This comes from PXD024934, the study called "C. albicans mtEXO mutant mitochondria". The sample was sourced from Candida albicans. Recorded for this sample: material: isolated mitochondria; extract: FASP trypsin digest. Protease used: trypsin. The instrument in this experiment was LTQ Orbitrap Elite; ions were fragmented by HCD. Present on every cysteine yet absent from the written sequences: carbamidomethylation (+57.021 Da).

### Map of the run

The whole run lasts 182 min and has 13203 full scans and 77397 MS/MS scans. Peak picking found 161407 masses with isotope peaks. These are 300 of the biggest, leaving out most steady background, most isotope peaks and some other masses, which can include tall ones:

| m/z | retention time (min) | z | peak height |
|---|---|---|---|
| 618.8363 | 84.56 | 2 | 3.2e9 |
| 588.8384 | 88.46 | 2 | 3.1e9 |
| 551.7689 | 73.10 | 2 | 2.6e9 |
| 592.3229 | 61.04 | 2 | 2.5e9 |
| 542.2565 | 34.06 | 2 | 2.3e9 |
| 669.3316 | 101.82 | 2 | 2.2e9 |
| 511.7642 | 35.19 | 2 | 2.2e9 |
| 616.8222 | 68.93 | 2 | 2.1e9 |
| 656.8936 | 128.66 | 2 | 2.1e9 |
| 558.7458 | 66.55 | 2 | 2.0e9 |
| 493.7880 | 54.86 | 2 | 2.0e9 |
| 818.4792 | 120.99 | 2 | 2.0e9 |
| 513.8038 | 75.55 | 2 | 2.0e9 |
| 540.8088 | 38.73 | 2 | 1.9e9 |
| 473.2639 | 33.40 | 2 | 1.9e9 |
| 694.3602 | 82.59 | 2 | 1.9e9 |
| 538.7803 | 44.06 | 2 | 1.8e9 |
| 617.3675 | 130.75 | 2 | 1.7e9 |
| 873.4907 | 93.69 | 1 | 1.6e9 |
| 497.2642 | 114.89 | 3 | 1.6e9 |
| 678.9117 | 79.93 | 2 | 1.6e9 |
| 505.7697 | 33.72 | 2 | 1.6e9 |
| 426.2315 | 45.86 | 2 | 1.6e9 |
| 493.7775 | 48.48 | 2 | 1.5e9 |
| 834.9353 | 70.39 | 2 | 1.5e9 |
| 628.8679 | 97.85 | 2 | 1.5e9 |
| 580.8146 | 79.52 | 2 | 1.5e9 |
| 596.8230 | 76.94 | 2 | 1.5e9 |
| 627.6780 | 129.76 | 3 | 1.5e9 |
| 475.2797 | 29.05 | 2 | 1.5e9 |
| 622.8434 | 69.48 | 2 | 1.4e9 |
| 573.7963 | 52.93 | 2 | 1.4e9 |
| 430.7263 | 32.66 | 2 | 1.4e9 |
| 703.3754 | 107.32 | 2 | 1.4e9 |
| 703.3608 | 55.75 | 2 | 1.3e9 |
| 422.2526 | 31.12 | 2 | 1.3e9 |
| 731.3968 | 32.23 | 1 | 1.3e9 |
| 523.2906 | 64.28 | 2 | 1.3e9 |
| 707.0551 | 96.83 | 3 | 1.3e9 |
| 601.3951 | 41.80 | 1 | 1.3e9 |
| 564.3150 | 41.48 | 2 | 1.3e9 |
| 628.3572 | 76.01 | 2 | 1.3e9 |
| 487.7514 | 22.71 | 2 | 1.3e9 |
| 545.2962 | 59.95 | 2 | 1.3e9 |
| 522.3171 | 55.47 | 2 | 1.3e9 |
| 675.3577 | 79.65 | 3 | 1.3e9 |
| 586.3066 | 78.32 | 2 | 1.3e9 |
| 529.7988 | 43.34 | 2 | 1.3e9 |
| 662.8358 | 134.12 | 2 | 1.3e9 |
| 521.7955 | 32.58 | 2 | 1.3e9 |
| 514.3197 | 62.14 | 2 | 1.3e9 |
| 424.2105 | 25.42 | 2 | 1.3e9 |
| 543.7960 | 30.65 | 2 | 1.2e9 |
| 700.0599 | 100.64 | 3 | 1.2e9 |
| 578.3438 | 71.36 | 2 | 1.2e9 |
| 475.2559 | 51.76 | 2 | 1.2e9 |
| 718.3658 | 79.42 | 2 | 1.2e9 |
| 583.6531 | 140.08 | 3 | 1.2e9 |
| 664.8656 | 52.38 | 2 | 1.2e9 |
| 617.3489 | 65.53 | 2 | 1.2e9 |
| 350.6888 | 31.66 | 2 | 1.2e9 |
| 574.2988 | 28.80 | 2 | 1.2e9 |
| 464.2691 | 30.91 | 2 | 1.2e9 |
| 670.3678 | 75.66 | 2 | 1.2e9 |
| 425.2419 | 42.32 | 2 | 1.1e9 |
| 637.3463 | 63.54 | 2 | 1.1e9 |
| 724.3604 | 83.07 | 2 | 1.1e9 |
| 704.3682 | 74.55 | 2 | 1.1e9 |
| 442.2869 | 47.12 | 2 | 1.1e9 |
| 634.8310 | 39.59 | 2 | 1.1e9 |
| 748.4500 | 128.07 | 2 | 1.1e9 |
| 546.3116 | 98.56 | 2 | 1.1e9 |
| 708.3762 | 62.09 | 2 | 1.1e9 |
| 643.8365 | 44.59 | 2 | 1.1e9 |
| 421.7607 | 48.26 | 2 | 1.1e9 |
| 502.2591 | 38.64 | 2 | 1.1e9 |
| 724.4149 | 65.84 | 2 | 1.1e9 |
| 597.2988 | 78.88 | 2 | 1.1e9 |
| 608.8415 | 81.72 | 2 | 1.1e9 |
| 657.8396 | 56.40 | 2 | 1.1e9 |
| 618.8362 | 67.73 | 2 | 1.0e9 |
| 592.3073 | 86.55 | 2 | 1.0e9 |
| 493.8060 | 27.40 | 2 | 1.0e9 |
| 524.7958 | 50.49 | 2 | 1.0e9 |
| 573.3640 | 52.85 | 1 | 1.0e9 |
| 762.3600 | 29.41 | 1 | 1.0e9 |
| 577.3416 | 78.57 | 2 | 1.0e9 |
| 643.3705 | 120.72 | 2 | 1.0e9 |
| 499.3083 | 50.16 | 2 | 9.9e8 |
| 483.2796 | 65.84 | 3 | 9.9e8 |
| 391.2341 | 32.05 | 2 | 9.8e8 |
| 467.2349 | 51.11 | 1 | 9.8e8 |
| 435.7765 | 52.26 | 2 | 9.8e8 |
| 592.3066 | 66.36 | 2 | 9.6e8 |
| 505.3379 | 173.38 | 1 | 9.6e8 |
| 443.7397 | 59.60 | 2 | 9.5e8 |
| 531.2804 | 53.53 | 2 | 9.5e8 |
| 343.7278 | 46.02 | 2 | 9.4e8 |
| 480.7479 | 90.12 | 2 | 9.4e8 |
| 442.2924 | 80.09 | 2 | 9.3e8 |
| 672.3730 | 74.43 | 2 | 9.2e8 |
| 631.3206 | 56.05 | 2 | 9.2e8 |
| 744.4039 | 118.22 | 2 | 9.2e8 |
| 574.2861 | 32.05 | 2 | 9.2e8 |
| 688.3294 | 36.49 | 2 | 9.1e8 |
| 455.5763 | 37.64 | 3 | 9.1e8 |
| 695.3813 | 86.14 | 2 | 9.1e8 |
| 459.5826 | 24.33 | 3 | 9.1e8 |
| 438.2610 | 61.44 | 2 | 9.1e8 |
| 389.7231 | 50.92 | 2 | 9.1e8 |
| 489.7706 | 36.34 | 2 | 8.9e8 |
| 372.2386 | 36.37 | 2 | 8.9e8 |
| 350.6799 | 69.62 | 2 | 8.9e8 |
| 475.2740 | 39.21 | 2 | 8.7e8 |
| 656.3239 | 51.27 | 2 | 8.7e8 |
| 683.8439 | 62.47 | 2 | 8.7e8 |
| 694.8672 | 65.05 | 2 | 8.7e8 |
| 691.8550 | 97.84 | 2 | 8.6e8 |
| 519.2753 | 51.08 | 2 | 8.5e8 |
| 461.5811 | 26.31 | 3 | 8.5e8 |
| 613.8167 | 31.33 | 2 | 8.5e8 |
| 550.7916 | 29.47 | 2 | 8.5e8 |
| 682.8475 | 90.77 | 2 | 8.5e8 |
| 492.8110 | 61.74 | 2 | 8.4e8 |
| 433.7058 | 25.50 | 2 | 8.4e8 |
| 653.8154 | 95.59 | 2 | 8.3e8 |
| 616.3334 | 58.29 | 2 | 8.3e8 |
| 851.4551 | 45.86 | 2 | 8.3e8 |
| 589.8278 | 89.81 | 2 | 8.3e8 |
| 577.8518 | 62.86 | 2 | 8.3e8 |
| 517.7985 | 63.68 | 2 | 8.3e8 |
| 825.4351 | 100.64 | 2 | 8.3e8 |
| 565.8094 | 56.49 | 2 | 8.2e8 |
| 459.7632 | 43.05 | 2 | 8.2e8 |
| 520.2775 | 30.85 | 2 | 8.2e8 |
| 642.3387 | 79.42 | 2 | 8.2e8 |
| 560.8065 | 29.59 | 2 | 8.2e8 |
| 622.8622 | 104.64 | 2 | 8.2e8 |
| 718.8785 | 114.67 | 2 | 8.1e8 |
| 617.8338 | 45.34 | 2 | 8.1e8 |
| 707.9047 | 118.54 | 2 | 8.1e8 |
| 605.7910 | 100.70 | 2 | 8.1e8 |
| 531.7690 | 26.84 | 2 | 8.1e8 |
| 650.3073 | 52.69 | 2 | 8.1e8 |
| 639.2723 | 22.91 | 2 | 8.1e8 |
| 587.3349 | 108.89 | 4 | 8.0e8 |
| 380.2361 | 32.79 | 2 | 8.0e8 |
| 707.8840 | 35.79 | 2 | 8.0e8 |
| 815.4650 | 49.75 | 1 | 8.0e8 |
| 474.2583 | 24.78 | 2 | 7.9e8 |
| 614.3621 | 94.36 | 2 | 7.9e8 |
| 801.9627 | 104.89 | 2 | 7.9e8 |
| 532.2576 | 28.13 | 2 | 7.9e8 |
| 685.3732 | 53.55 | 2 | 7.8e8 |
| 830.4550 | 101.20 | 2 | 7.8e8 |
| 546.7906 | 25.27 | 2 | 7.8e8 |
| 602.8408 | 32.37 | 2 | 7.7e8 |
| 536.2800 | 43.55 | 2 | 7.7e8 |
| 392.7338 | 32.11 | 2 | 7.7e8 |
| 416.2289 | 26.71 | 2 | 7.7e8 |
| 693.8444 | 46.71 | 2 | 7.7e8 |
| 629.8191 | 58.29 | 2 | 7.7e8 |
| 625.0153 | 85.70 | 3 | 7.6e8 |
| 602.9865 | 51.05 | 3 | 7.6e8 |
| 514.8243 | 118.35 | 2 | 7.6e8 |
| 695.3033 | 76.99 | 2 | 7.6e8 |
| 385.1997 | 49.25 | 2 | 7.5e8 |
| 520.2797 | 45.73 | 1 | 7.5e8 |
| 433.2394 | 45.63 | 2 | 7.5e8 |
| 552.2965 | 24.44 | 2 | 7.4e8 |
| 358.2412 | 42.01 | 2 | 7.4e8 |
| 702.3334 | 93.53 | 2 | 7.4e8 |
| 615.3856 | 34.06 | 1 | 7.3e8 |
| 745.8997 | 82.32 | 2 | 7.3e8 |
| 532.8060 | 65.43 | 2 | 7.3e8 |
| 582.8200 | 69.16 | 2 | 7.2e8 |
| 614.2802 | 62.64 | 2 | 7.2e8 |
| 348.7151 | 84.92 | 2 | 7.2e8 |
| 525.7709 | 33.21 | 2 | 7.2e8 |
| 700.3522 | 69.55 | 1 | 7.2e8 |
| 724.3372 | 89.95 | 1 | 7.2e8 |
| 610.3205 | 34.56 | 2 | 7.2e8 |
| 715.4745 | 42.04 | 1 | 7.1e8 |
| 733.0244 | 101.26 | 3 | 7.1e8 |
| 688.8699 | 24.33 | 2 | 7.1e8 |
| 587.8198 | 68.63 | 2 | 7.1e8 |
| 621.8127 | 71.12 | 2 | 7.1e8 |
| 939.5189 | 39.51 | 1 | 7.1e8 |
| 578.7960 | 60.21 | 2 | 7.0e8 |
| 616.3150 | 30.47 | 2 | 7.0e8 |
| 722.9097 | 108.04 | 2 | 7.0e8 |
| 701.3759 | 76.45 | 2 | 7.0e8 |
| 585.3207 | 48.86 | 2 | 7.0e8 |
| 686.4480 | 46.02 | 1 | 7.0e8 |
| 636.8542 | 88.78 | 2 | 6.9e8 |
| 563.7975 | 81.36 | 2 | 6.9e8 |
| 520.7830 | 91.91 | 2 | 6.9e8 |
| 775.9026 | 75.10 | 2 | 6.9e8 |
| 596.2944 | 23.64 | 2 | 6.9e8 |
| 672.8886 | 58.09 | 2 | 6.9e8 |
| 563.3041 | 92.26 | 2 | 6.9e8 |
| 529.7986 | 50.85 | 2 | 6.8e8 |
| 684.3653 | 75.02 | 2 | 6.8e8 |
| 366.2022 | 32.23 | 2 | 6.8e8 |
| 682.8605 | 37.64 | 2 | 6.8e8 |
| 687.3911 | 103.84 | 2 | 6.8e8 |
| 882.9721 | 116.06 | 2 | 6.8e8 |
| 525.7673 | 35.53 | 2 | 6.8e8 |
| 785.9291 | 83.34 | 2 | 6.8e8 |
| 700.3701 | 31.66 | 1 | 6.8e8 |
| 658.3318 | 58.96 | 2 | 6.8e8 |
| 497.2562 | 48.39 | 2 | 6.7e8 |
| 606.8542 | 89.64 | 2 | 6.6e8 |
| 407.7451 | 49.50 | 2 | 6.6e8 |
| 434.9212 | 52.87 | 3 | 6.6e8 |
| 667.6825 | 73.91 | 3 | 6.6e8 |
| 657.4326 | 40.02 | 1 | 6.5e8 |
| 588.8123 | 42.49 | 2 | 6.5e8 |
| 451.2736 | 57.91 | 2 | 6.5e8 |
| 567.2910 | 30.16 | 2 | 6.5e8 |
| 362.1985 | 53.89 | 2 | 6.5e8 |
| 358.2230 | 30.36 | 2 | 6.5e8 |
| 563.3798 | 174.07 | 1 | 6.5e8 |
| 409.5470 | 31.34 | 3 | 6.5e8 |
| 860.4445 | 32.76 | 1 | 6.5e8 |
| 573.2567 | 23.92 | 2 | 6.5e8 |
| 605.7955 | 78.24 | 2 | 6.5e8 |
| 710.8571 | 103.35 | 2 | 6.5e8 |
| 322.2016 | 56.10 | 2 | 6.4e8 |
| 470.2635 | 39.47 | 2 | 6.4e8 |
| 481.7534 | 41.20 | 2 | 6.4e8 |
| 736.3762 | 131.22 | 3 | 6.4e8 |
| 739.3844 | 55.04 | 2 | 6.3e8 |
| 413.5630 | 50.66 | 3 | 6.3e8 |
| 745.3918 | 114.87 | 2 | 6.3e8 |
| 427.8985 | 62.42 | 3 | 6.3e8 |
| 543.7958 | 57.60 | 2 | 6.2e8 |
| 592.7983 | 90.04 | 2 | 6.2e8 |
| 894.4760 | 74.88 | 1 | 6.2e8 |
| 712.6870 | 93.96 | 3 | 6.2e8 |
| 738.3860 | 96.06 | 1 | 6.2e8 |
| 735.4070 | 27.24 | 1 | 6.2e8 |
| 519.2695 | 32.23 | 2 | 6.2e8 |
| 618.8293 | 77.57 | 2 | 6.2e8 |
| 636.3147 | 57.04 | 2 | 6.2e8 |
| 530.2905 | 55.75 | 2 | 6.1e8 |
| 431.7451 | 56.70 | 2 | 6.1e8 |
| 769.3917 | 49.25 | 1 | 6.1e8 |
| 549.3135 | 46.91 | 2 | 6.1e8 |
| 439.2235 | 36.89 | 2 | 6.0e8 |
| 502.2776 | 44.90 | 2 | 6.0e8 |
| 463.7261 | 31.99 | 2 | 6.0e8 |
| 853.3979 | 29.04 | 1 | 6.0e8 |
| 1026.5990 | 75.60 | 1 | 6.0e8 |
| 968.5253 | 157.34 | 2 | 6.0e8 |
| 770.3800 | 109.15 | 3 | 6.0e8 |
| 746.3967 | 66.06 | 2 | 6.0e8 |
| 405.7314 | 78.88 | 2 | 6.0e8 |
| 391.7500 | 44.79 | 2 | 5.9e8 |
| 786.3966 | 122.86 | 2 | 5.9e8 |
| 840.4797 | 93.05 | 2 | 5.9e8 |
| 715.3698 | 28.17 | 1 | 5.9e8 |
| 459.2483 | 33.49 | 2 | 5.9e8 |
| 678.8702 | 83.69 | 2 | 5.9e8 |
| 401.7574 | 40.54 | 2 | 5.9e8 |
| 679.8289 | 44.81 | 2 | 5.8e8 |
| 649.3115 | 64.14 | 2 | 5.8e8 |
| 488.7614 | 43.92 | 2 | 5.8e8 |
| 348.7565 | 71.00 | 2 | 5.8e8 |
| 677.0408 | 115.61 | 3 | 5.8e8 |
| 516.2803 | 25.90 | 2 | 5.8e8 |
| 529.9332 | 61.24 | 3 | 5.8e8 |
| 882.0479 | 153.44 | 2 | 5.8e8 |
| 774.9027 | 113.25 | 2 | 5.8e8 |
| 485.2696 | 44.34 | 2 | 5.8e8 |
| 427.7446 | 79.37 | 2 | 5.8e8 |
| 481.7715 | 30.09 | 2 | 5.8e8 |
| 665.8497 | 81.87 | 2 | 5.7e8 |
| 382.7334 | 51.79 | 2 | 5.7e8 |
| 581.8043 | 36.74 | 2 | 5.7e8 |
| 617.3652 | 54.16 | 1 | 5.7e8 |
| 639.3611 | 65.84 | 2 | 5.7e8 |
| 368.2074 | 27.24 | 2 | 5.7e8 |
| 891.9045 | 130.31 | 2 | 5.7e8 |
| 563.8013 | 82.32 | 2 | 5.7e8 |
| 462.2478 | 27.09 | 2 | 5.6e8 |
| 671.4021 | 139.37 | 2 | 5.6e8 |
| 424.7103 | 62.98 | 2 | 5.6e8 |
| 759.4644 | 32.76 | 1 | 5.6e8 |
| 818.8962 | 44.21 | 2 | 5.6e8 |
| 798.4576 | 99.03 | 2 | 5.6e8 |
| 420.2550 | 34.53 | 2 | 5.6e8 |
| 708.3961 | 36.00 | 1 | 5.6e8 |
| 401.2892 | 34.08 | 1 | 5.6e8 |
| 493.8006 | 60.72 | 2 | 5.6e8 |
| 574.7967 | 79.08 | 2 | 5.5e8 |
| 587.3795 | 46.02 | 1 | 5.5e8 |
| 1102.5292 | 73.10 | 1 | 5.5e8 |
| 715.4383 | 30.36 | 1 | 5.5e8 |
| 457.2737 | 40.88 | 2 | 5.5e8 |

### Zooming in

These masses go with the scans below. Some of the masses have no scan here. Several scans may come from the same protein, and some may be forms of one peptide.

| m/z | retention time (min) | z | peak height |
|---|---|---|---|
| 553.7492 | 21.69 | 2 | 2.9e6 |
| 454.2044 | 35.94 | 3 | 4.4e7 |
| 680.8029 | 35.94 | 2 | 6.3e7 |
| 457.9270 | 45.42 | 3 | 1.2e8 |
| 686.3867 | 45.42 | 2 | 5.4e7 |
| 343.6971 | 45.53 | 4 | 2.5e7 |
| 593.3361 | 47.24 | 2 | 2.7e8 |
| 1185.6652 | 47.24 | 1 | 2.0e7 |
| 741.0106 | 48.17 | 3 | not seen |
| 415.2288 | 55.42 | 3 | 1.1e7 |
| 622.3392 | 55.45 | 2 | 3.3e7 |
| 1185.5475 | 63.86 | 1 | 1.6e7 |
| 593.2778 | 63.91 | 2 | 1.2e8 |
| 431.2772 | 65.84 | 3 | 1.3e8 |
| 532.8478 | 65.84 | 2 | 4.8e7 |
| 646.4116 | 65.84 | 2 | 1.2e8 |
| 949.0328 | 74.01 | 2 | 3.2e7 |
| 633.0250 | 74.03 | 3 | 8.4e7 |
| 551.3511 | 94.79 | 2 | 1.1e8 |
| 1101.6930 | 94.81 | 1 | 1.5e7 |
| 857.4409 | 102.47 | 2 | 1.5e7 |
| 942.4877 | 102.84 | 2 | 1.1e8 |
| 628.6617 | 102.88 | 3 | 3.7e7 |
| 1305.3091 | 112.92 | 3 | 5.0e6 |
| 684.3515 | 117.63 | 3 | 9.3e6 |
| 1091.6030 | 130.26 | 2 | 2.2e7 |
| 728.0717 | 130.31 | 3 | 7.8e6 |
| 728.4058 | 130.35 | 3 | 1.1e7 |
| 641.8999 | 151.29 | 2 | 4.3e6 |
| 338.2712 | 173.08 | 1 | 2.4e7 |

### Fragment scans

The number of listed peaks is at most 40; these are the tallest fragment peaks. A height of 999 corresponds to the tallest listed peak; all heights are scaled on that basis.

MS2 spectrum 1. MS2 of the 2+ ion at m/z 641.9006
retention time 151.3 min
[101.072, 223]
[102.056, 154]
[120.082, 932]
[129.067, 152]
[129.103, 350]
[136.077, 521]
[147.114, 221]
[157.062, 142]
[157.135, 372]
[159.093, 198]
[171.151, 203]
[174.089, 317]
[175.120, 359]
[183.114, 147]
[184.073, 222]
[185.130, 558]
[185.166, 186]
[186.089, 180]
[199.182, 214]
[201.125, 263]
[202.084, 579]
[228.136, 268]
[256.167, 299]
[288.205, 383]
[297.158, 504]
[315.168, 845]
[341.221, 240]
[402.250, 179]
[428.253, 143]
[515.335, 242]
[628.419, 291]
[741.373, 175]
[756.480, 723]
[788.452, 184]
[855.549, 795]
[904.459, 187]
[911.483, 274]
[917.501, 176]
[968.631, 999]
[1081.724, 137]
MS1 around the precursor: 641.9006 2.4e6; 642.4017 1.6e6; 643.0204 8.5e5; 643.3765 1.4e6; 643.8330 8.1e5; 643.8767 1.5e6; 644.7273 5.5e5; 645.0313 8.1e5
Best hit: NSILVQLLNIR
How sure: 99%
Protein: Mitochondrial inner membrane magnesium transporter LPE10 (LPE10, Q59S85)
Peak labels: Imm-Q = 101.07, a2 = 174.09, y1 = 175.12, int SI-H2O = 183.11, b2-H2O = 184.07, int SI = 201.13, b2 = 202.08, int VQ = 228.14, y2 = 288.21, b3-H2O = 297.16, b3 = 315.17, int LVQ = 341.22, y3 = 402.25, b4 = 428.25, y4 = 515.34, y5 = 628.42, y6 = 756.48, y7 = 855.55, y8 = 968.63, y9 = 1081.72

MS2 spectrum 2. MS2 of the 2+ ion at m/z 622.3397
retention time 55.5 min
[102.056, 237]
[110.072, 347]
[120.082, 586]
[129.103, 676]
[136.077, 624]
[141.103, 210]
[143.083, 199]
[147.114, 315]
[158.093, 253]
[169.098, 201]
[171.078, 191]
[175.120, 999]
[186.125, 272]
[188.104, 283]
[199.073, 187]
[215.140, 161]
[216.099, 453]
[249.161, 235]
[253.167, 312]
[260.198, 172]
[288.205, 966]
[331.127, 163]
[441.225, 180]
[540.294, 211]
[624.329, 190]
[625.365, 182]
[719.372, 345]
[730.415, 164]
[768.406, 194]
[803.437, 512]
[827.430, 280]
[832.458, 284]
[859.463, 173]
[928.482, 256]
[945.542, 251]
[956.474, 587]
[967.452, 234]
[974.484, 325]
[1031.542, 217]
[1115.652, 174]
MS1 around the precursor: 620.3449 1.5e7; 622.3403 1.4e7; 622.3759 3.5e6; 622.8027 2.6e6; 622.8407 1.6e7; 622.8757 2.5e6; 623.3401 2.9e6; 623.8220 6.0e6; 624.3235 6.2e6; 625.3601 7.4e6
Best hit: IRDELAEELR
How sure: 99%
Protein: Dihydroorotate dehydrogenase (quinone), mitochondrial (URA9, Q874I4)
Peak labels: Imm-E = 102.06, y1-NH3 = 158.09, y1 = 175.12, b2-NH3 = 253.17, y2 = 288.21, y6 = 730.42, b7 = 827.43, y7 = 859.46, a8 = 928.48, b8 = 956.47, y8 = 974.48

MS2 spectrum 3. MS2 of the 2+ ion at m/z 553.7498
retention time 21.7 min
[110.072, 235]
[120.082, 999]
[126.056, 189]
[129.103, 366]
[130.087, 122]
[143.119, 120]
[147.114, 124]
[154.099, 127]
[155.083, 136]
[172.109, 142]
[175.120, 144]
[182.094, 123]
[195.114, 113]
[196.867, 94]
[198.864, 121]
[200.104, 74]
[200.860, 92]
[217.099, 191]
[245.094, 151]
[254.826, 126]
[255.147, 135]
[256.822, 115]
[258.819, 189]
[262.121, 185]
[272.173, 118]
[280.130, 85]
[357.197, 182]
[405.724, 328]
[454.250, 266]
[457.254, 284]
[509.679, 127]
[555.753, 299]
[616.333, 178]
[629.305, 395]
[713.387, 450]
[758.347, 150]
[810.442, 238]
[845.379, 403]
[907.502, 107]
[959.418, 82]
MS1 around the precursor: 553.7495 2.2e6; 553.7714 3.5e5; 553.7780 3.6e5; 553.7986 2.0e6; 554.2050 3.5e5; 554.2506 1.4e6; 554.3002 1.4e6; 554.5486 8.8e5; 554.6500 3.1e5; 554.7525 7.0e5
Best hit: FNSEGDGQPR
How sure: 99%
Protein: Mitochondrial inner membrane magnesium transporter LPE10 (LPE10, Q59S85)
Peak labels: Imm-F = 120.08, y1 = 175.12, b2-NH3 = 245.09, y2-NH3 = 255.15, b2 = 262.12, y2 = 272.17, y4 = 457.25, y6 = 629.31, y7 = 758.35, y8 = 845.38, y9 = 959.42

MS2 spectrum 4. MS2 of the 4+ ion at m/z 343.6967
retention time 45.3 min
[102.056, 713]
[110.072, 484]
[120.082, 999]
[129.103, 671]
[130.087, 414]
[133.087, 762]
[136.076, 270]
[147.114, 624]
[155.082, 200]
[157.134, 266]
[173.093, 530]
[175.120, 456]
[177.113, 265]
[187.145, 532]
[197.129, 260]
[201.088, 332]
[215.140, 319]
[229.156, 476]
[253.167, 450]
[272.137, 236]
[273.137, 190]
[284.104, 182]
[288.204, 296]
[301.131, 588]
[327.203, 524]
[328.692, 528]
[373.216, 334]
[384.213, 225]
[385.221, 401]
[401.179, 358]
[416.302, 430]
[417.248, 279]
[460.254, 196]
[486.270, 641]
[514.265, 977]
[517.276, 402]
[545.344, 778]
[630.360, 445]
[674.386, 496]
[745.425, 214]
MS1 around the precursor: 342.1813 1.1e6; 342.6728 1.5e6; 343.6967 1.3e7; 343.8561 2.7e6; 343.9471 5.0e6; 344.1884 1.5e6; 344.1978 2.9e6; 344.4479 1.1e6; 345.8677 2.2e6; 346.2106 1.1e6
Best hit: IRDELAEELRK
How sure: 99%
Protein: Dihydroorotate dehydrogenase (quinone), mitochondrial (URA9, Q874I4)
Peak labels: Imm-E = 102.06, y1-H2O = 129.10, y1-NH3 = 130.09, y1 = 147.11, b2-NH3 = 253.17, y5-H2O^2+ = 328.69, y6^2+ = 373.22, b3 = 385.22, int RDE = 401.18, y3 = 416.30, a4 = 486.27, b4 = 514.27, y4 = 545.34, y5 = 674.39, y6 = 745.43

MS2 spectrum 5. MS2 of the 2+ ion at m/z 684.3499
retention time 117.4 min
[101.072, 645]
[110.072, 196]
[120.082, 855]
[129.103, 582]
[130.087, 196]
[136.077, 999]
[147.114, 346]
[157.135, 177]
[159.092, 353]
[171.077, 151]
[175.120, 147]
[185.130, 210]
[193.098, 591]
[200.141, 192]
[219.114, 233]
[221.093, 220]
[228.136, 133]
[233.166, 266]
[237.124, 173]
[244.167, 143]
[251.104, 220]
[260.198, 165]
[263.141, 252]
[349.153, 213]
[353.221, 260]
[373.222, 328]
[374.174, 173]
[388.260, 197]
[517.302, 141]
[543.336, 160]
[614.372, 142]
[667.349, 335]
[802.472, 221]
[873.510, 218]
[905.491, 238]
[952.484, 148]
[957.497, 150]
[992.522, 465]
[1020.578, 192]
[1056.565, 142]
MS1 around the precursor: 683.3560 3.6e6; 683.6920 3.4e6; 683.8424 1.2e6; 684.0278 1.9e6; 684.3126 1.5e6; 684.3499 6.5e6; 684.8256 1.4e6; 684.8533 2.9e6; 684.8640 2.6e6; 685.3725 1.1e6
Best hit: STNLDGLPFEFK
How sure: 55%
Protein: Mitochondrial inner membrane magnesium transporter LPE10 (LPE10, Q59S85), if the peptide is right
Peak labels: Imm-F = 120.08, y1-H2O = 129.10, y1-NH3 = 130.09, y1 = 147.11, b2-H2O = 171.08, y5 = 667.35, y8 = 952.48
Probable co-eluting peptide: GYQFATALEGALK, 2+, precursor 684.87. Ions: b2 = 221.09, y2 = 260.20, b3 = 349.15, y5 = 517.30, y8 = 802.47, y9 = 873.51, y10 = 1020.58

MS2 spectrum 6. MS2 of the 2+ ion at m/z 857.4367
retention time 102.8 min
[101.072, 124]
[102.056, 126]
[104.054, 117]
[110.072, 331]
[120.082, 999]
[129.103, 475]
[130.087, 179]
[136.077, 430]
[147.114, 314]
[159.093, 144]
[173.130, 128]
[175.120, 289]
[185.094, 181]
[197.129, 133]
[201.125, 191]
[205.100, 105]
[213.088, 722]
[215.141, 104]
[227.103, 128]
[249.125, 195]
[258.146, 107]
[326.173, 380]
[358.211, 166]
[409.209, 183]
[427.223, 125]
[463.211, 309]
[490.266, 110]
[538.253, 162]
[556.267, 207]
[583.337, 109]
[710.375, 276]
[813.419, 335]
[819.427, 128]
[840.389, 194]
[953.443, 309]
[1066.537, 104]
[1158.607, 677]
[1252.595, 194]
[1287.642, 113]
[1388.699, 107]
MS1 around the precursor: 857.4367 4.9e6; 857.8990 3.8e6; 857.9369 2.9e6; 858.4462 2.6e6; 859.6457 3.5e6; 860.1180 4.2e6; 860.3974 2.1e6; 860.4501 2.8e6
Best hit: PDLTEPEIESIANSAK
How sure: 90%
Protein: Dihydroorotate dehydrogenase (quinone), mitochondrial (URA9, Q874I4)
Peak labels: Imm-E = 102.06, y1-H2O = 129.10, y1-NH3 = 130.09, y1 = 147.11, a2 = 185.09, y2-NH3 = 201.13, b2 = 213.09, b3 = 326.17, b4-H2O = 409.21, b4 = 427.22, y5 = 490.27, b5-H2O = 538.25, b5 = 556.27, y8 = 819.43, y11 = 1158.61, y12 = 1287.64, y13 = 1388.70

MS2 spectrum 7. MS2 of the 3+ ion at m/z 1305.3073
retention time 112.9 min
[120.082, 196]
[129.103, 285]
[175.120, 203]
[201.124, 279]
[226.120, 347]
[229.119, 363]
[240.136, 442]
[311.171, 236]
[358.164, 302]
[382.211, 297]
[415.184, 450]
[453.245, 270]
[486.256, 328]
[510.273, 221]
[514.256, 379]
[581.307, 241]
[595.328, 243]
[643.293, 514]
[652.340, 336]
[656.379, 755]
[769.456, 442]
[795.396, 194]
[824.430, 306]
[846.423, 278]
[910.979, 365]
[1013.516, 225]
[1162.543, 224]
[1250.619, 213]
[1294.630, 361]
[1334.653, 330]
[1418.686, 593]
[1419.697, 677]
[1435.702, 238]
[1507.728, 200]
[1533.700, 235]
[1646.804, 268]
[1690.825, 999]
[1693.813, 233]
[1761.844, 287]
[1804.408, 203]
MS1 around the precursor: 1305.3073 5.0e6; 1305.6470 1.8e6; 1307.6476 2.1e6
Best hit: unidentified

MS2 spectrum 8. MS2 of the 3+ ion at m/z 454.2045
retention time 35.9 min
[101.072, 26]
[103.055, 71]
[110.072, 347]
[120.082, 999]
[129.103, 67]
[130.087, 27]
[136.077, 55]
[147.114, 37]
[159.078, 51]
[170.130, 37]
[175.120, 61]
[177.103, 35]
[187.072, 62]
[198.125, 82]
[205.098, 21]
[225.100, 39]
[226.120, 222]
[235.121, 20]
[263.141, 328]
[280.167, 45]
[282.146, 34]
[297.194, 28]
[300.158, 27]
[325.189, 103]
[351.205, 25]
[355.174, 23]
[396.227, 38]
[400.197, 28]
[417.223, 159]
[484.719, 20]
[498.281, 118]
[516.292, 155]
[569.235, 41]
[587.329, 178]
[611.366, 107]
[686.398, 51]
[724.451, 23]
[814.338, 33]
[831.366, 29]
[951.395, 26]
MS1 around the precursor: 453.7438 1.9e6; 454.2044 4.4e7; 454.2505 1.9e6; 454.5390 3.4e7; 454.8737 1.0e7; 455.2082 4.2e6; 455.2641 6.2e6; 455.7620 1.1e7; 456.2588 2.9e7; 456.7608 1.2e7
Best hit: FGTSHSSEQHPF
How sure: 80%
Protein: Dihydroorotate dehydrogenase (quinone), mitochondrial (URA9, Q874I4), if the peptide is right
Peak labels: Imm-Q = 101.07, Imm-H = 110.07, Imm-F = 120.08, int GT = 159.08, a2 = 177.10, b2 = 205.10, int SH = 225.10, int HP = 235.12, y2 = 263.14, y3 = 400.20, y8^2+ = 484.72, y7-NH3 = 814.34, y7 = 831.37, y8-NH3 = 951.40

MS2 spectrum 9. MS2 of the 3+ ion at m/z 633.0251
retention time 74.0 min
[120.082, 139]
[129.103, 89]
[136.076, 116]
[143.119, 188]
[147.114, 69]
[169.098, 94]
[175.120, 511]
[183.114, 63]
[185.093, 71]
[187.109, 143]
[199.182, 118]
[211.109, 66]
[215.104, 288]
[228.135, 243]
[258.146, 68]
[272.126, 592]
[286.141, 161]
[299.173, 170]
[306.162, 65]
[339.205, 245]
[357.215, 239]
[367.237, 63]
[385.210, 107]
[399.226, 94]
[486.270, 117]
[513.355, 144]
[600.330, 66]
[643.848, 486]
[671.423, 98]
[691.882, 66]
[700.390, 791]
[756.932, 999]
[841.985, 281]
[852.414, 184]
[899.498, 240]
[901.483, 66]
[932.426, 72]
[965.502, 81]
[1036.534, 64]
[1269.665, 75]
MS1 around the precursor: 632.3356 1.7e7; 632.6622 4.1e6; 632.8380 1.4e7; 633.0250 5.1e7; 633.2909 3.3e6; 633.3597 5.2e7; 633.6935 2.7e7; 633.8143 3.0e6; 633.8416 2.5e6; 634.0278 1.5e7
Best hit: VDGIIISNTTIQRPVDR
How sure: 99%
Protein: Dihydroorotate dehydrogenase (quinone), mitochondrial (URA9, Q874I4)
Peak labels: y1 = 175.12, a2 = 187.11, b2 = 215.10, b3 = 272.13, int DGI = 286.14, a4 = 357.22, b4 = 385.21, int DGII = 399.23, y4 = 486.27, y10^2+ = 600.33, y11^2+ = 643.85, y12-NH3^2+ = 691.88, y12^2+ = 700.39, y13^2+ = 756.93, y15^2+ = 841.99, y16^2+ = 899.50, y11-NH3 = 1269.67

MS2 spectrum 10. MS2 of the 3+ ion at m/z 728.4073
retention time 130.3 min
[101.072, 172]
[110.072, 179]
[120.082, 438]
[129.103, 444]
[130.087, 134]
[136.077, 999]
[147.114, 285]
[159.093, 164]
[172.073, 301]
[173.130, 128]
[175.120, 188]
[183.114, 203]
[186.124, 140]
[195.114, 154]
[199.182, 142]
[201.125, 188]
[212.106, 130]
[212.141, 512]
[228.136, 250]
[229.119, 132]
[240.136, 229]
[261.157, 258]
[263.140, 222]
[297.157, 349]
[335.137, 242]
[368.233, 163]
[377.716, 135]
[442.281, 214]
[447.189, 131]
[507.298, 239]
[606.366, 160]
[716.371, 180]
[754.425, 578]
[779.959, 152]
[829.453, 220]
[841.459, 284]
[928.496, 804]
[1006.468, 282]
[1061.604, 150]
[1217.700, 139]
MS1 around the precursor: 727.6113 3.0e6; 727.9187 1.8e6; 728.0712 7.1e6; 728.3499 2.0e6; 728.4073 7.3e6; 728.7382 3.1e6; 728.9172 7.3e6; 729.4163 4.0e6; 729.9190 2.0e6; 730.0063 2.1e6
Best hit: LGPYADVLVINVSSPNTPGLR at M+1
How sure: 90%
Protein: Dihydroorotate dehydrogenase (quinone), mitochondrial (URA9, Q874I4)
Peak labels: Imm-Y = 136.08, y1 = 175.12, y7^2+ = 377.72, y4 = 442.28, int PYAD = 447.19, b7 = 716.37, y7 = 754.43, b8 = 829.45, y8 = 841.46, y9 = 928.50

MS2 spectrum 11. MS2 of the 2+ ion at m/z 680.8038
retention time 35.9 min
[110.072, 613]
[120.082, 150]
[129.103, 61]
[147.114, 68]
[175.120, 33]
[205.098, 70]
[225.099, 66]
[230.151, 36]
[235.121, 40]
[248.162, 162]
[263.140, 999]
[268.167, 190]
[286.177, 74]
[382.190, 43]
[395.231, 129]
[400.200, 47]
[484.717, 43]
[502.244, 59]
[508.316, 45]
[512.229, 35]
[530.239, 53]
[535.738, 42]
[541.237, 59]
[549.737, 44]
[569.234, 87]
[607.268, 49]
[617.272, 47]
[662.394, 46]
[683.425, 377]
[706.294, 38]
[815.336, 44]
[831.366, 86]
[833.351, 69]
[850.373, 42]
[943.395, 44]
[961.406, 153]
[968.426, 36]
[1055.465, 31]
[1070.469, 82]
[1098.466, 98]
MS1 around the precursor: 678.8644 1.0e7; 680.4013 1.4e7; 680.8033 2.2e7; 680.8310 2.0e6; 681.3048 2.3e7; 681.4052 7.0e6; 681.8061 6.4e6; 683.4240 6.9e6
Best hit: FGTSHSSEQHPF
How sure: 99%
Protein: Dihydroorotate dehydrogenase (quinone), mitochondrial (URA9, Q874I4)
Peak labels: Imm-H = 110.07, Imm-F = 120.08, b2 = 205.10, int SH = 225.10, int HP = 235.12, y2 = 263.14, y3-H2O = 382.19, y3 = 400.20, y8^2+ = 484.72, a5 = 502.24, b5-H2O = 512.23, b5 = 530.24, b10^2+ = 549.74, y11^2+ = 607.27, b6 = 617.27, b8-H2O = 815.34, y7 = 831.37, b8 = 833.35, b9-H2O = 943.40, b9 = 961.41, y8 = 968.43, y9 = 1055.47, a10 = 1070.47, b10 = 1098.47

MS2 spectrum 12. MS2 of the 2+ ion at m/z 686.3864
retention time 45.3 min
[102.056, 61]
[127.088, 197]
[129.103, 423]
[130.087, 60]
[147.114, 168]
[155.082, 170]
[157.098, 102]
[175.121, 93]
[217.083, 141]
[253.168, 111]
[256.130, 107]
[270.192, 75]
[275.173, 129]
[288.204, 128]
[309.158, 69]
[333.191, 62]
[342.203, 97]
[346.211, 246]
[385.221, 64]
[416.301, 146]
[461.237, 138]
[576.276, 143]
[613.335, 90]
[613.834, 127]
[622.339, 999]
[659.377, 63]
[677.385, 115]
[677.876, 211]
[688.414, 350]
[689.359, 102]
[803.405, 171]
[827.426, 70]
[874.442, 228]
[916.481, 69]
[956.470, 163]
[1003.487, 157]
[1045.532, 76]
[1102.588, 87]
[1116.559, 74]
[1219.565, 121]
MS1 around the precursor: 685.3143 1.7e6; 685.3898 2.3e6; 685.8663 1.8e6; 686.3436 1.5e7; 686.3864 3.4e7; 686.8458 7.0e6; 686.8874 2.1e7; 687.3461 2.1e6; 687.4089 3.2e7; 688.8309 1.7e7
The same neutral mass as scan 4, in a different charge state and at about the same time. Recurring here: scan 4's b3, y1 and y3.
Best hit: IRDELAEELRK
How sure: 99%
Protein: Dihydroorotate dehydrogenase (quinone), mitochondrial (URA9, Q874I4)
Peak labels: Imm-E = 102.06, y1-H2O = 129.10, y1-NH3 = 130.09, y1 = 147.11, b2-NH3 = 253.17, b2 = 270.19, b3 = 385.22, y3 = 416.30, b10^2+ = 613.34, b10^2+ iso1 = 613.83, p-H2O^2+ = 677.39, p-NH3^2+ = 677.88, b7 = 827.43, b8 = 956.47, y9 = 1102.59

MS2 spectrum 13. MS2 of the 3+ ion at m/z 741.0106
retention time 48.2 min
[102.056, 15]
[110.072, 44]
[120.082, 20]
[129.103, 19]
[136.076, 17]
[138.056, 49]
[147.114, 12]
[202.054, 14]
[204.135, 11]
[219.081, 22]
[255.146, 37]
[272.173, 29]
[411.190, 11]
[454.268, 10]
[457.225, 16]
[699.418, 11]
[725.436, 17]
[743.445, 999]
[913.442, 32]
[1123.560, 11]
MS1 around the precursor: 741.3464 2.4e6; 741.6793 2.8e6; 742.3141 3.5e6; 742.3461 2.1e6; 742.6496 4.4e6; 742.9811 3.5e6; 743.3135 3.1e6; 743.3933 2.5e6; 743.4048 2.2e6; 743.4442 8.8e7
Best hit: FGTSHSSEQHPFSNAFQQGK
How sure: 60%
Protein: Dihydroorotate dehydrogenase (quinone), mitochondrial (URA9, Q874I4), if the peptide is right
Peak labels: Imm-E = 102.06, Imm-H = 110.07, Imm-F = 120.08, y1-H2O = 129.10, y1 = 147.11, y2 = 204.14, y10 = 1123.56

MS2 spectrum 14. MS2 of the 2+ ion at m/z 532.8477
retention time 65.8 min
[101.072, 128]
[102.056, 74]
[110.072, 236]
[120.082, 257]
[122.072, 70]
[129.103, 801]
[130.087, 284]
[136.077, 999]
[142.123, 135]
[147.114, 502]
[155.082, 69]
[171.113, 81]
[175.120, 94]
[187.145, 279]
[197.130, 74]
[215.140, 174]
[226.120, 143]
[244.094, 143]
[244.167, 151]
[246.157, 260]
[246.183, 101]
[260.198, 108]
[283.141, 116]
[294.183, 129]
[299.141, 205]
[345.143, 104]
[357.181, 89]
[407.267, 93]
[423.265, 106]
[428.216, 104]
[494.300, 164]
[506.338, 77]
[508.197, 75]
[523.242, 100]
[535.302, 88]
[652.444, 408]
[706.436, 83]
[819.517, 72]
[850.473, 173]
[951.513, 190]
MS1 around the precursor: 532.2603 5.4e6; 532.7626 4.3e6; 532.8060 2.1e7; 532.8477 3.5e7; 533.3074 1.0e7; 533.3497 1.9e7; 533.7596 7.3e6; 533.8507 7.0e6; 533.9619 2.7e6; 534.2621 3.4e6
Best hit: LGNKPPVLVK
How sure: 99%
Protein: Dihydroorotate dehydrogenase (quinone), mitochondrial (URA9, Q874I4)
Peak labels: y1-H2O = 129.10, y1-NH3 = 130.09, y1 = 147.11, b2 = 171.11, y2 = 246.18, int PPV = 294.18, int PPVL = 407.27, int PPVLV = 506.34, y6 = 652.44, b7 = 706.44, b8 = 819.52

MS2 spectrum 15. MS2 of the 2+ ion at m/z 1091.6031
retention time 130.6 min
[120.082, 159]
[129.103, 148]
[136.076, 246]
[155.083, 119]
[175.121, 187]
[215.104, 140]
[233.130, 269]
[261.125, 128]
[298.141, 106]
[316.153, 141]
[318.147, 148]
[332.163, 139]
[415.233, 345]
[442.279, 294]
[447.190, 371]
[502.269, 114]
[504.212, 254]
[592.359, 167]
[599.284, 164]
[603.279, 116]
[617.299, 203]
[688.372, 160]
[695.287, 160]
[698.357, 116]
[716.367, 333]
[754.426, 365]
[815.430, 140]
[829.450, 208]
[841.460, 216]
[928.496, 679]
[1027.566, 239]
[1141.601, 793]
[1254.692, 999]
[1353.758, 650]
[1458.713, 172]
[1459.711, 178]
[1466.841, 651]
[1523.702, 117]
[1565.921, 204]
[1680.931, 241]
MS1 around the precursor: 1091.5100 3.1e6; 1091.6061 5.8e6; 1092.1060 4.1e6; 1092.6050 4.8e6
Best hit: LGPYADVLVINVSSPNTPGLR
How sure: 99%
Protein: Dihydroorotate dehydrogenase (quinone), mitochondrial (URA9, Q874I4)
Peak labels: Imm-Y = 136.08, int GP = 155.08, y1 = 175.12, int DV = 215.10, int PY-CO = 233.13, int PY = 261.13, int GPY = 318.15, int PYA = 332.16, y4 = 442.28, int PYAD = 447.19, b5 = 502.27, b6-H2O = 599.28, b6 = 617.30, a7 = 688.37, b7-H2O = 698.36, b7 = 716.37, y7 = 754.43, b8 = 829.45, y8 = 841.46, y9 = 928.50, y10 = 1027.57, y11 = 1141.60, y12 = 1254.69, y13 = 1353.76, y14 = 1466.84, y15 = 1565.92, y16 = 1680.93

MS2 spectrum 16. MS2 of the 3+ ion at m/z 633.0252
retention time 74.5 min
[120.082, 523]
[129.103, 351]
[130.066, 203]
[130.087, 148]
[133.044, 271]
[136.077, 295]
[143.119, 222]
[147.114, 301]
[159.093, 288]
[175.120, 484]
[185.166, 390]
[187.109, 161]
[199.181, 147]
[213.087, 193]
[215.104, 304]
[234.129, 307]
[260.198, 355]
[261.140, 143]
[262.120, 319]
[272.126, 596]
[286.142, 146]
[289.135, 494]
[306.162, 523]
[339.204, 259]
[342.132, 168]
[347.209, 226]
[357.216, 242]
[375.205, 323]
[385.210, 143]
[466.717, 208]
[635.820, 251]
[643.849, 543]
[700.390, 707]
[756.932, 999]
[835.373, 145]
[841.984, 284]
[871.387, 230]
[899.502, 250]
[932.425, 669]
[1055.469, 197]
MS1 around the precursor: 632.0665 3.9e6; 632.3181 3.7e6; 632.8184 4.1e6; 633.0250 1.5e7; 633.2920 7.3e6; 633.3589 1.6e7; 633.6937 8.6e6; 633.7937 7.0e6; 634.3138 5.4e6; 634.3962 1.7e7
The same precursor as scan 9. The peaks in common include scan 9's b3, b4, y1, y11^2+, y12^2+, y13^2+, y15^2+ and y16^2+.
Best hit: VDGIIISNTTIQRPVDR
How sure: 90%
Protein: Dihydroorotate dehydrogenase (quinone), mitochondrial (URA9, Q874I4)
Peak labels: y1 = 175.12, a2 = 187.11, b2 = 215.10, b3 = 272.13, int DGI = 286.14, a4 = 357.22, b4 = 385.21, y11^2+ = 643.85, y12^2+ = 700.39, y13^2+ = 756.93, y15^2+ = 841.98, y16^2+ = 899.50

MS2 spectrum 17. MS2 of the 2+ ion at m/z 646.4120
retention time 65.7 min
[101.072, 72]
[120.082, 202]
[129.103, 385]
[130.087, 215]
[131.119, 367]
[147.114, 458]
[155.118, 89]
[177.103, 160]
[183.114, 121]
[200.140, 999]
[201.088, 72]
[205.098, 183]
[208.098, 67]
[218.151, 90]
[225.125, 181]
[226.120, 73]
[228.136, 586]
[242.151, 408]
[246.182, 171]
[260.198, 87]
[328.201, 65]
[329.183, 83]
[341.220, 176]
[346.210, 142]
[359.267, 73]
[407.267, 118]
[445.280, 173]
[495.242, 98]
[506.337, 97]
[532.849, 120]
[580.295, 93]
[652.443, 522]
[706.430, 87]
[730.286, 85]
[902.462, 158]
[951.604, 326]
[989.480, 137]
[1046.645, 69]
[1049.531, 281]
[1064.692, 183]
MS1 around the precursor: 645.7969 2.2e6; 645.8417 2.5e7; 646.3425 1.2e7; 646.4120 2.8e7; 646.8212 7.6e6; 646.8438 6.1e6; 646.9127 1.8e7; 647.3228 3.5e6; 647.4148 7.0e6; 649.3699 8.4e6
Relative to scan 14, the neutral mass is about 227.13 Da heavier. The two peak together, so the shorter may have broken off the longer in the ion source. The peaks in common include that scan's y1, y2 and y6. Moved by the same mass: that scan's b8 to 1046.65 (b10 here).
Best hit: NLLGNKPPVLVK
How sure: 99%
Protein: Dihydroorotate dehydrogenase (quinone), mitochondrial (URA9, Q874I4)
Peak labels: y1-H2O = 129.10, y1-NH3 = 130.09, y1 = 147.11, a2 = 200.14, b2 = 228.14, y2 = 246.18, b3 = 341.22, y3 = 359.27, int PPVL = 407.27, int PPVLV = 506.34, y10^2+ = 532.85, y6 = 652.44, y9 = 951.60, b10 = 1046.65, y10 = 1064.69
Probable co-eluting peptide: IQFGGDEVVQAK, 2+, precursor 645.84. Ions: y2 = 218.15, b2 = 242.15, y3 = 346.21, y4 = 445.28, y9 = 902.46, y10 = 1049.53

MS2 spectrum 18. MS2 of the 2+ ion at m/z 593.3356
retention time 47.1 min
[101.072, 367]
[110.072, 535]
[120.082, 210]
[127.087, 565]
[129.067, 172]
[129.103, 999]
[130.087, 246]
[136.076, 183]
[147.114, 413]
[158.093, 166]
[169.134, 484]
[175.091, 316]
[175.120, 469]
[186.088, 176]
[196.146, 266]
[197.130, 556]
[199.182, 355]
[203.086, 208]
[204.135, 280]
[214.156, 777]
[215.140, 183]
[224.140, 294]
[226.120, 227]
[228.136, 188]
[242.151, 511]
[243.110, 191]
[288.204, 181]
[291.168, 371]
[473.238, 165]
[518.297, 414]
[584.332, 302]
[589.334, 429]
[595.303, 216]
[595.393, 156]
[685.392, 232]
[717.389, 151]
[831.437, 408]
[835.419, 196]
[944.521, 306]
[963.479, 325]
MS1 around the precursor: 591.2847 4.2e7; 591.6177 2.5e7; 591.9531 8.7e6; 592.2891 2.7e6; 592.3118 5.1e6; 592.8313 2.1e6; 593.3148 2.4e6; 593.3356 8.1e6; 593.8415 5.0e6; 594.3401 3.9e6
Best hit: QLINQAGGLSGK
How sure: 99%
Protein: Dihydroorotate dehydrogenase (quinone), mitochondrial (URA9, Q874I4)
Peak labels: a1 = 101.07, y1-H2O = 129.10, y1-NH3 = 130.09, y1 = 147.11, int AGG = 186.09, y2 = 204.14, a2 = 214.16, b2-H2O = 224.14, int GGL = 228.14, b2 = 242.15, y3 = 291.17, y6 = 518.30, p-H2O^2+ = 584.33, y7 = 589.33, y8 = 717.39, y9 = 831.44, y10 = 944.52

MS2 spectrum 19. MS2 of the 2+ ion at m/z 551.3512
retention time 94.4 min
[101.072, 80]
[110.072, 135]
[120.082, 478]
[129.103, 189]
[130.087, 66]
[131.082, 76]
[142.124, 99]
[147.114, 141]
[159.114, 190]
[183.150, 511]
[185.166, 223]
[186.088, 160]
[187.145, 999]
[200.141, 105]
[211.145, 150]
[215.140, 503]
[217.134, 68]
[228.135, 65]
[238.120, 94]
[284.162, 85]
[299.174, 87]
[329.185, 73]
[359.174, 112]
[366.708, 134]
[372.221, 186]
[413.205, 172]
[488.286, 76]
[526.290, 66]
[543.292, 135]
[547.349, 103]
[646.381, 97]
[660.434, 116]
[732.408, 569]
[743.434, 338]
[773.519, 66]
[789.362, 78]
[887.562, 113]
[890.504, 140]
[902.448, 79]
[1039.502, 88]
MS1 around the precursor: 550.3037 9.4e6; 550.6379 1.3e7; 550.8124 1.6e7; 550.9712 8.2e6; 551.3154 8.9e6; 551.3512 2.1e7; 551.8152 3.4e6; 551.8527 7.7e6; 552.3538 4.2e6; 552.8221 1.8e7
Best hit: LTNLLTTVVK
How sure: 99%
Protein: Dihydroorotate dehydrogenase (quinone), mitochondrial (URA9, Q874I4)
Peak labels: y1-H2O = 129.10, y1-NH3 = 130.09, y1 = 147.11, a2 = 187.15, b2 = 215.14, b3 = 329.19, y5 = 547.35, y6 = 660.43, y7 = 773.52, y8 = 887.56
Probable co-eluting peptide: LVGQLVHLMDSPSPR, 3+, precursor 550.30. Ions: y5 = 543.29, y7 = 789.36, y8 = 902.45, y9 = 1039.50

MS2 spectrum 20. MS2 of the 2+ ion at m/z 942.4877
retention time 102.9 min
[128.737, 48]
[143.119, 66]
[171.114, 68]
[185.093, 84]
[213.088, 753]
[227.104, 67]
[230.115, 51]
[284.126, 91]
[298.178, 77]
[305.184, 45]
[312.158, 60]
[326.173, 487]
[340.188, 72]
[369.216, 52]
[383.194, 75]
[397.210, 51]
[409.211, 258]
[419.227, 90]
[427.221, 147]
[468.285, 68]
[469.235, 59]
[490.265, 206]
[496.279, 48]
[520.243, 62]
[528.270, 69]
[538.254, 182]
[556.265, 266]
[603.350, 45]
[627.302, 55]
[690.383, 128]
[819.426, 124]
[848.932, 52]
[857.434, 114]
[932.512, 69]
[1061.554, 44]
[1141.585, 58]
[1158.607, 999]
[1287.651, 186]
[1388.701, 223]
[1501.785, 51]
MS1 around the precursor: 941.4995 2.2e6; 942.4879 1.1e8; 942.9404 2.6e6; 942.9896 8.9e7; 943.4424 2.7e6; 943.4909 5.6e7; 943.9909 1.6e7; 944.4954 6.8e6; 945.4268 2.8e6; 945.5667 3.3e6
Against scan 6, the neutral mass is about 170.10 Da heavier. Recurring here: that scan's y5, y8, y11, y12 and y13. Shifted by that mass: scan 6's b2 to 383.19 (b4 here), b3 to 496.28 (b5 here).
Best hit: VAPDLTEPEIESIANSAK
How sure: 99%
Protein: Dihydroorotate dehydrogenase (quinone), mitochondrial (URA9, Q874I4)
Peak labels: a2 = 143.12, b2 = 171.11, int PD-CO = 185.09, int PD = 213.09, int EP = 227.10, int APD = 284.13, y3 = 305.18, int PDL = 326.17, int PEI = 340.19, b4 = 383.19, int APDL = 397.21, y4 = 419.23, int PDLT = 427.22, a5 = 468.29, int EPEI = 469.24, y5 = 490.27, b5 = 496.28, int PDLTE = 556.27, y6 = 603.35, y7 = 690.38, y8 = 819.43, y16^2+ = 857.43, y9 = 932.51, y10 = 1061.55, y11-NH3 = 1141.59, y11 = 1158.61, y12 = 1287.65, y13 = 1388.70, y14 = 1501.79

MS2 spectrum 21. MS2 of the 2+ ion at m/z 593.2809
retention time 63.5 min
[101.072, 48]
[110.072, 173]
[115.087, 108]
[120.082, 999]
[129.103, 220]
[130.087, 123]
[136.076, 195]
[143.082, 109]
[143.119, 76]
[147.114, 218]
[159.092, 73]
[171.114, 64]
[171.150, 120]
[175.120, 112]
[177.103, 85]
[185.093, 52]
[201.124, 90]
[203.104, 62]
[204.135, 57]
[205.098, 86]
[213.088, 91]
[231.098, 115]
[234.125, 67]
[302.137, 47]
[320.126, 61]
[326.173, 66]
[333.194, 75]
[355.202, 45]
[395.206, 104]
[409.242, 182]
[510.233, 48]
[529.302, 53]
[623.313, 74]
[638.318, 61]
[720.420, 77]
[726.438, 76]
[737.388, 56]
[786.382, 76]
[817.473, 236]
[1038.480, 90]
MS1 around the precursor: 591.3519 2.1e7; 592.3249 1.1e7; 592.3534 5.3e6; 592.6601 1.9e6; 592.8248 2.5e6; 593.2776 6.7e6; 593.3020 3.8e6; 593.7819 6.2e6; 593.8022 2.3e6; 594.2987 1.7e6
Best hit: FGDEVNDYVK
How sure: 99%
Protein: Dihydroorotate dehydrogenase (quinone), mitochondrial (URA9, Q874I4)
Peak labels: Imm-F = 120.08, y1-H2O = 129.10, y1-NH3 = 130.09, Imm-Y = 136.08, y1 = 147.11, a2 = 177.10, b2 = 205.10, b3 = 320.13, y5 = 638.32, y6 = 737.39, y9 = 1038.48

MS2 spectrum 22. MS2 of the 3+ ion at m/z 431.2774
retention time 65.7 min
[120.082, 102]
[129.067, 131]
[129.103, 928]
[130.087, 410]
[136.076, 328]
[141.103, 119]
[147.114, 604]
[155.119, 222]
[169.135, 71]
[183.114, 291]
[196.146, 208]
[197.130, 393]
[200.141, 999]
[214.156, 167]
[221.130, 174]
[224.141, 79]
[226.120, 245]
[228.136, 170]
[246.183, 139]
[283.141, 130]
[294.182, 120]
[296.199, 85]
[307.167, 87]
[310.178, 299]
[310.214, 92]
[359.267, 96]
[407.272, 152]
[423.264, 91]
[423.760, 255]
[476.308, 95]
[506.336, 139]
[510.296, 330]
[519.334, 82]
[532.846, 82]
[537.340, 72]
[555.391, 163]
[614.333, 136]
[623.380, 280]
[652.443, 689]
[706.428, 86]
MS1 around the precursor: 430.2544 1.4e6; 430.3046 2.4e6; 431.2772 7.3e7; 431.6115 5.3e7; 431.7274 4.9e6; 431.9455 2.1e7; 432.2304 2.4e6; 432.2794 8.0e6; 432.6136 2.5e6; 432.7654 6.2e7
The same neutral mass as scan 17, in a different charge state and at about the same time. Shared peaks include that scan's b2, y1, y2, y3, y6 and y10^2+.
Best hit: NLLGNKPPVLVK
How sure: 99%
Protein: Dihydroorotate dehydrogenase (quinone), mitochondrial (URA9, Q874I4)
Peak labels: y1-H2O = 129.10, y1-NH3 = 130.09, y1 = 147.11, a2 = 200.14, b2 = 228.14, y2 = 246.18, int PPV = 294.18, int PVL = 310.21, y3 = 359.27, y9^2+ = 476.31, int PPVLV = 506.34, y10^2+ = 532.85, y5 = 555.39, y6 = 652.44

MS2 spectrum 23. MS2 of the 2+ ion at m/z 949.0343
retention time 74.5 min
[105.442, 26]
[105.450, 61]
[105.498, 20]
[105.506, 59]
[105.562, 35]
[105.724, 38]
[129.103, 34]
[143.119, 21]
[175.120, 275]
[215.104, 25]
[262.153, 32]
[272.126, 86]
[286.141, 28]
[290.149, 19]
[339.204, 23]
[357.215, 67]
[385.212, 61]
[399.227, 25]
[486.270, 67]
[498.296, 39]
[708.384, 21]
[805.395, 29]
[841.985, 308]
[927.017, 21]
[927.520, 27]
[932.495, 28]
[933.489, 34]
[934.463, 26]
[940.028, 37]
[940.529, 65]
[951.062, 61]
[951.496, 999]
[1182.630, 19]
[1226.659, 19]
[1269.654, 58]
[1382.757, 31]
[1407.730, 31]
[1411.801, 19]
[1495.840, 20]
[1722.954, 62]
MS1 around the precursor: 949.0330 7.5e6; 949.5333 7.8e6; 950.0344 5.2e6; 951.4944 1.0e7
Same neutral mass as scan 16, at another charge and at about the same time. The peaks in common include scan 16's b2, b3, b4, y1 and y15^2+.
Best hit: VDGIIISNTTIQRPVDR
How sure: 90%
Protein: Dihydroorotate dehydrogenase (quinone), mitochondrial (URA9, Q874I4)
Peak labels: y1 = 175.12, b2 = 215.10, b3 = 272.13, int DGI = 286.14, y2 = 290.15, a4 = 357.22, b4 = 385.21, int DGII = 399.23, y4 = 486.27, b5 = 498.30, y15^2+ = 841.99, p-H2O^2+ = 940.03, p-NH3^2+ = 940.53, y10-NH3 = 1182.63, y11-NH3 = 1269.65, y12-NH3 = 1382.76, b13 = 1411.80, y13-NH3 = 1495.84, b16 = 1722.95

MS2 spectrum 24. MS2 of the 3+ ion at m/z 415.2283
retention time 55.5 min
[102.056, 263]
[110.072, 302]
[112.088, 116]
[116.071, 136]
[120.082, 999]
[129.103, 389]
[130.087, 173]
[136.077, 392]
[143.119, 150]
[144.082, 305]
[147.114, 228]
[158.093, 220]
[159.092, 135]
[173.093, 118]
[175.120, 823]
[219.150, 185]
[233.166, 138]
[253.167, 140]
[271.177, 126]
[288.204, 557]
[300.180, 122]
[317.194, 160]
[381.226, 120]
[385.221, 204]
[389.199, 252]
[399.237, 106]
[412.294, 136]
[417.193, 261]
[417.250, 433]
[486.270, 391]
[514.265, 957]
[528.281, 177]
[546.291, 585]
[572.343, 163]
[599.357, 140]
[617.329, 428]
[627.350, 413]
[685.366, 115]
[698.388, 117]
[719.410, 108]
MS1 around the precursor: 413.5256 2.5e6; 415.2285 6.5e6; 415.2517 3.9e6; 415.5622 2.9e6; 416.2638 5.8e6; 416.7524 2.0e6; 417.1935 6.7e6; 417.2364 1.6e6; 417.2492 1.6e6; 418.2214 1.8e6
Against scan 4, this peptide measures about 128.09 Da lighter. Recurring here: that scan's b3 and b4. Shifted by that mass: scan 4's y3 to 288.20 (y2 here), y4 to 417.25 (y3 here), y5 to 546.29 (y4 here), y6 to 617.33 (y5 here).
Best hit: IRDELAEELR
How sure: 99%
Protein: Dihydroorotate dehydrogenase (quinone), mitochondrial (URA9, Q874I4)
Peak labels: Imm-E = 102.06, Imm-R-NH3 = 112.09, y1-NH3 = 158.09, y1 = 175.12, b2-NH3 = 253.17, y2-NH3 = 271.18, y2 = 288.20, b3 = 385.22, y3-H2O = 399.24, y3 = 417.25, a4 = 486.27, b4 = 514.27, y4-H2O = 528.28, y4 = 546.29, a5 = 599.36, y5 = 617.33, b5 = 627.35, b6 = 698.39

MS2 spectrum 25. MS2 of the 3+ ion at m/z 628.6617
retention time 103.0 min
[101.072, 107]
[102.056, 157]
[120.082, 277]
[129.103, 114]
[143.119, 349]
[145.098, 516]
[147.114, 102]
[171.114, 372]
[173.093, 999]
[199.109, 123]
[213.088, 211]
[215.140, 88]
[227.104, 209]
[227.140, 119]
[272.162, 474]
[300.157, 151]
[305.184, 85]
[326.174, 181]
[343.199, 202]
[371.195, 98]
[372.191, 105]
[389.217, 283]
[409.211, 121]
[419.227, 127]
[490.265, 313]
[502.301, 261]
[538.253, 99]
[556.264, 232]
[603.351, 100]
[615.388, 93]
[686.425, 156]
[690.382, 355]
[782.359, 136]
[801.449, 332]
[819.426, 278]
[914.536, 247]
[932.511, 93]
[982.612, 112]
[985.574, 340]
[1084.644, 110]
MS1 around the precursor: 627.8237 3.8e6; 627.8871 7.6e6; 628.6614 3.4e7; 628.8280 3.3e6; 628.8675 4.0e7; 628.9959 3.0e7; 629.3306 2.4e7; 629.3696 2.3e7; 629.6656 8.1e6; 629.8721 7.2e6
Same neutral mass as scan 20, at another charge and at about the same time. Shared peaks include that scan's b2, y3, y4, y5, y6, y7, y8 and y9.
Best hit: VAPDLTEPEIESIANSAK
How sure: 99%
Protein: Dihydroorotate dehydrogenase (quinone), mitochondrial (URA9, Q874I4)
Peak labels: Imm-E = 102.06, y1-H2O = 129.10, a2 = 143.12, y1 = 147.11, b2 = 171.11, y3 = 305.18, int PDL = 326.17, y4 = 419.23, y5 = 490.27, int PDLTE = 556.26, y6 = 603.35, y7 = 690.38, y8 = 819.43, y9 = 932.51
Probable co-eluting peptide: TAVALDAILNQK, 2+, precursor 628.87. Ions: b2 = 173.09, b3 = 272.16, b4 = 343.20, y3 = 389.22, y4 = 502.30, y5 = 615.39, y6 = 686.43, y7 = 801.45, y8 = 914.54, y9 = 985.57, y10 = 1084.64

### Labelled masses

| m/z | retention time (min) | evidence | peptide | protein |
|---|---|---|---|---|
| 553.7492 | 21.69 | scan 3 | FNSEGDGQPR | LPE10 |
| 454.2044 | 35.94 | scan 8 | FGTSHSSEQHPF (uncertain) | URA9, if the peptide is right |
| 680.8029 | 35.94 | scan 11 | FGTSHSSEQHPF | URA9 |
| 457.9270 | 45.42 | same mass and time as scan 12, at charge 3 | IRDELAEELRK | URA9 |
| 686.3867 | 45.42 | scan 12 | IRDELAEELRK | URA9 |
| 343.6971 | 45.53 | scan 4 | IRDELAEELRK | URA9 |
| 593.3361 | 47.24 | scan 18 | QLINQAGGLSGK | URA9 |
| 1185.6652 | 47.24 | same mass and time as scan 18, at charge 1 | QLINQAGGLSGK | URA9 |
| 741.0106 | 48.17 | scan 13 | FGTSHSSEQHPFSNAFQQGK (uncertain) | URA9, if the peptide is right |
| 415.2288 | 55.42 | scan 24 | IRDELAEELR | URA9 |
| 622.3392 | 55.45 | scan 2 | IRDELAEELR | URA9 |
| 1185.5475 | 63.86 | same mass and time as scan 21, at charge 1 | FGDEVNDYVK | URA9 |
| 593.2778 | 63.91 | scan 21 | FGDEVNDYVK | URA9 |
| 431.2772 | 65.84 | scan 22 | NLLGNKPPVLVK | URA9 |
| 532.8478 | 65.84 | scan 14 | LGNKPPVLVK | URA9 |
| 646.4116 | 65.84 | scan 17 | NLLGNKPPVLVK | URA9 |
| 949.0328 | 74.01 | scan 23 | VDGIIISNTTIQRPVDR | URA9 |
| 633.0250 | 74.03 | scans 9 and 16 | VDGIIISNTTIQRPVDR | URA9 |
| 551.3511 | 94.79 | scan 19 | LTNLLTTVVK | URA9 |
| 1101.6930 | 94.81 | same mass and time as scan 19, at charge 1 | LTNLLTTVVK | URA9 |
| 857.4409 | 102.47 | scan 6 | PDLTEPEIESIANSAK | URA9 |
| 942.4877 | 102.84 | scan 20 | VAPDLTEPEIESIANSAK | URA9 |
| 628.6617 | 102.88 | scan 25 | VAPDLTEPEIESIANSAK | URA9 |
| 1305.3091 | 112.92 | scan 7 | not assigned | - |
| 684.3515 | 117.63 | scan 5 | STNLDGLPFEFK (uncertain) | LPE10, if the peptide is right |
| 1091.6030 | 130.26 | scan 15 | LGPYADVLVINVSSPNTPGLR | URA9 |
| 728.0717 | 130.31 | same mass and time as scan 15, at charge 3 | LGPYADVLVINVSSPNTPGLR | URA9 |
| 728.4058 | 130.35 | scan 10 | LGPYADVLVINVSSPNTPGLR at M+1 | URA9 |
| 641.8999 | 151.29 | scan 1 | NSILVQLLNIR | LPE10 |
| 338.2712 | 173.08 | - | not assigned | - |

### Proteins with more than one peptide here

- Scans 1 and 3: 2 peptides of Mitochondrial inner membrane magnesium transporter LPE10 (LPE10, Q59S85). These scans cover residues 172-182 and 316-325 of its 453 residues. Scan 5 may belong here too.
- Scans 2, 4, 6, 9, 10, 11, 12, 14, 15, 16, 17, 18, 19, 20, 21, 22, 23, 24 and 25: 12 peptides of Dihydroorotate dehydrogenase (quinone), mitochondrial (URA9, Q874I4). These scans cover residues 200-211, 230-239, 244-264, 272-281, 289-318, 322-338, 345-356 and 420-430 of its 444 residues. Scans 8 and 13 may belong here too.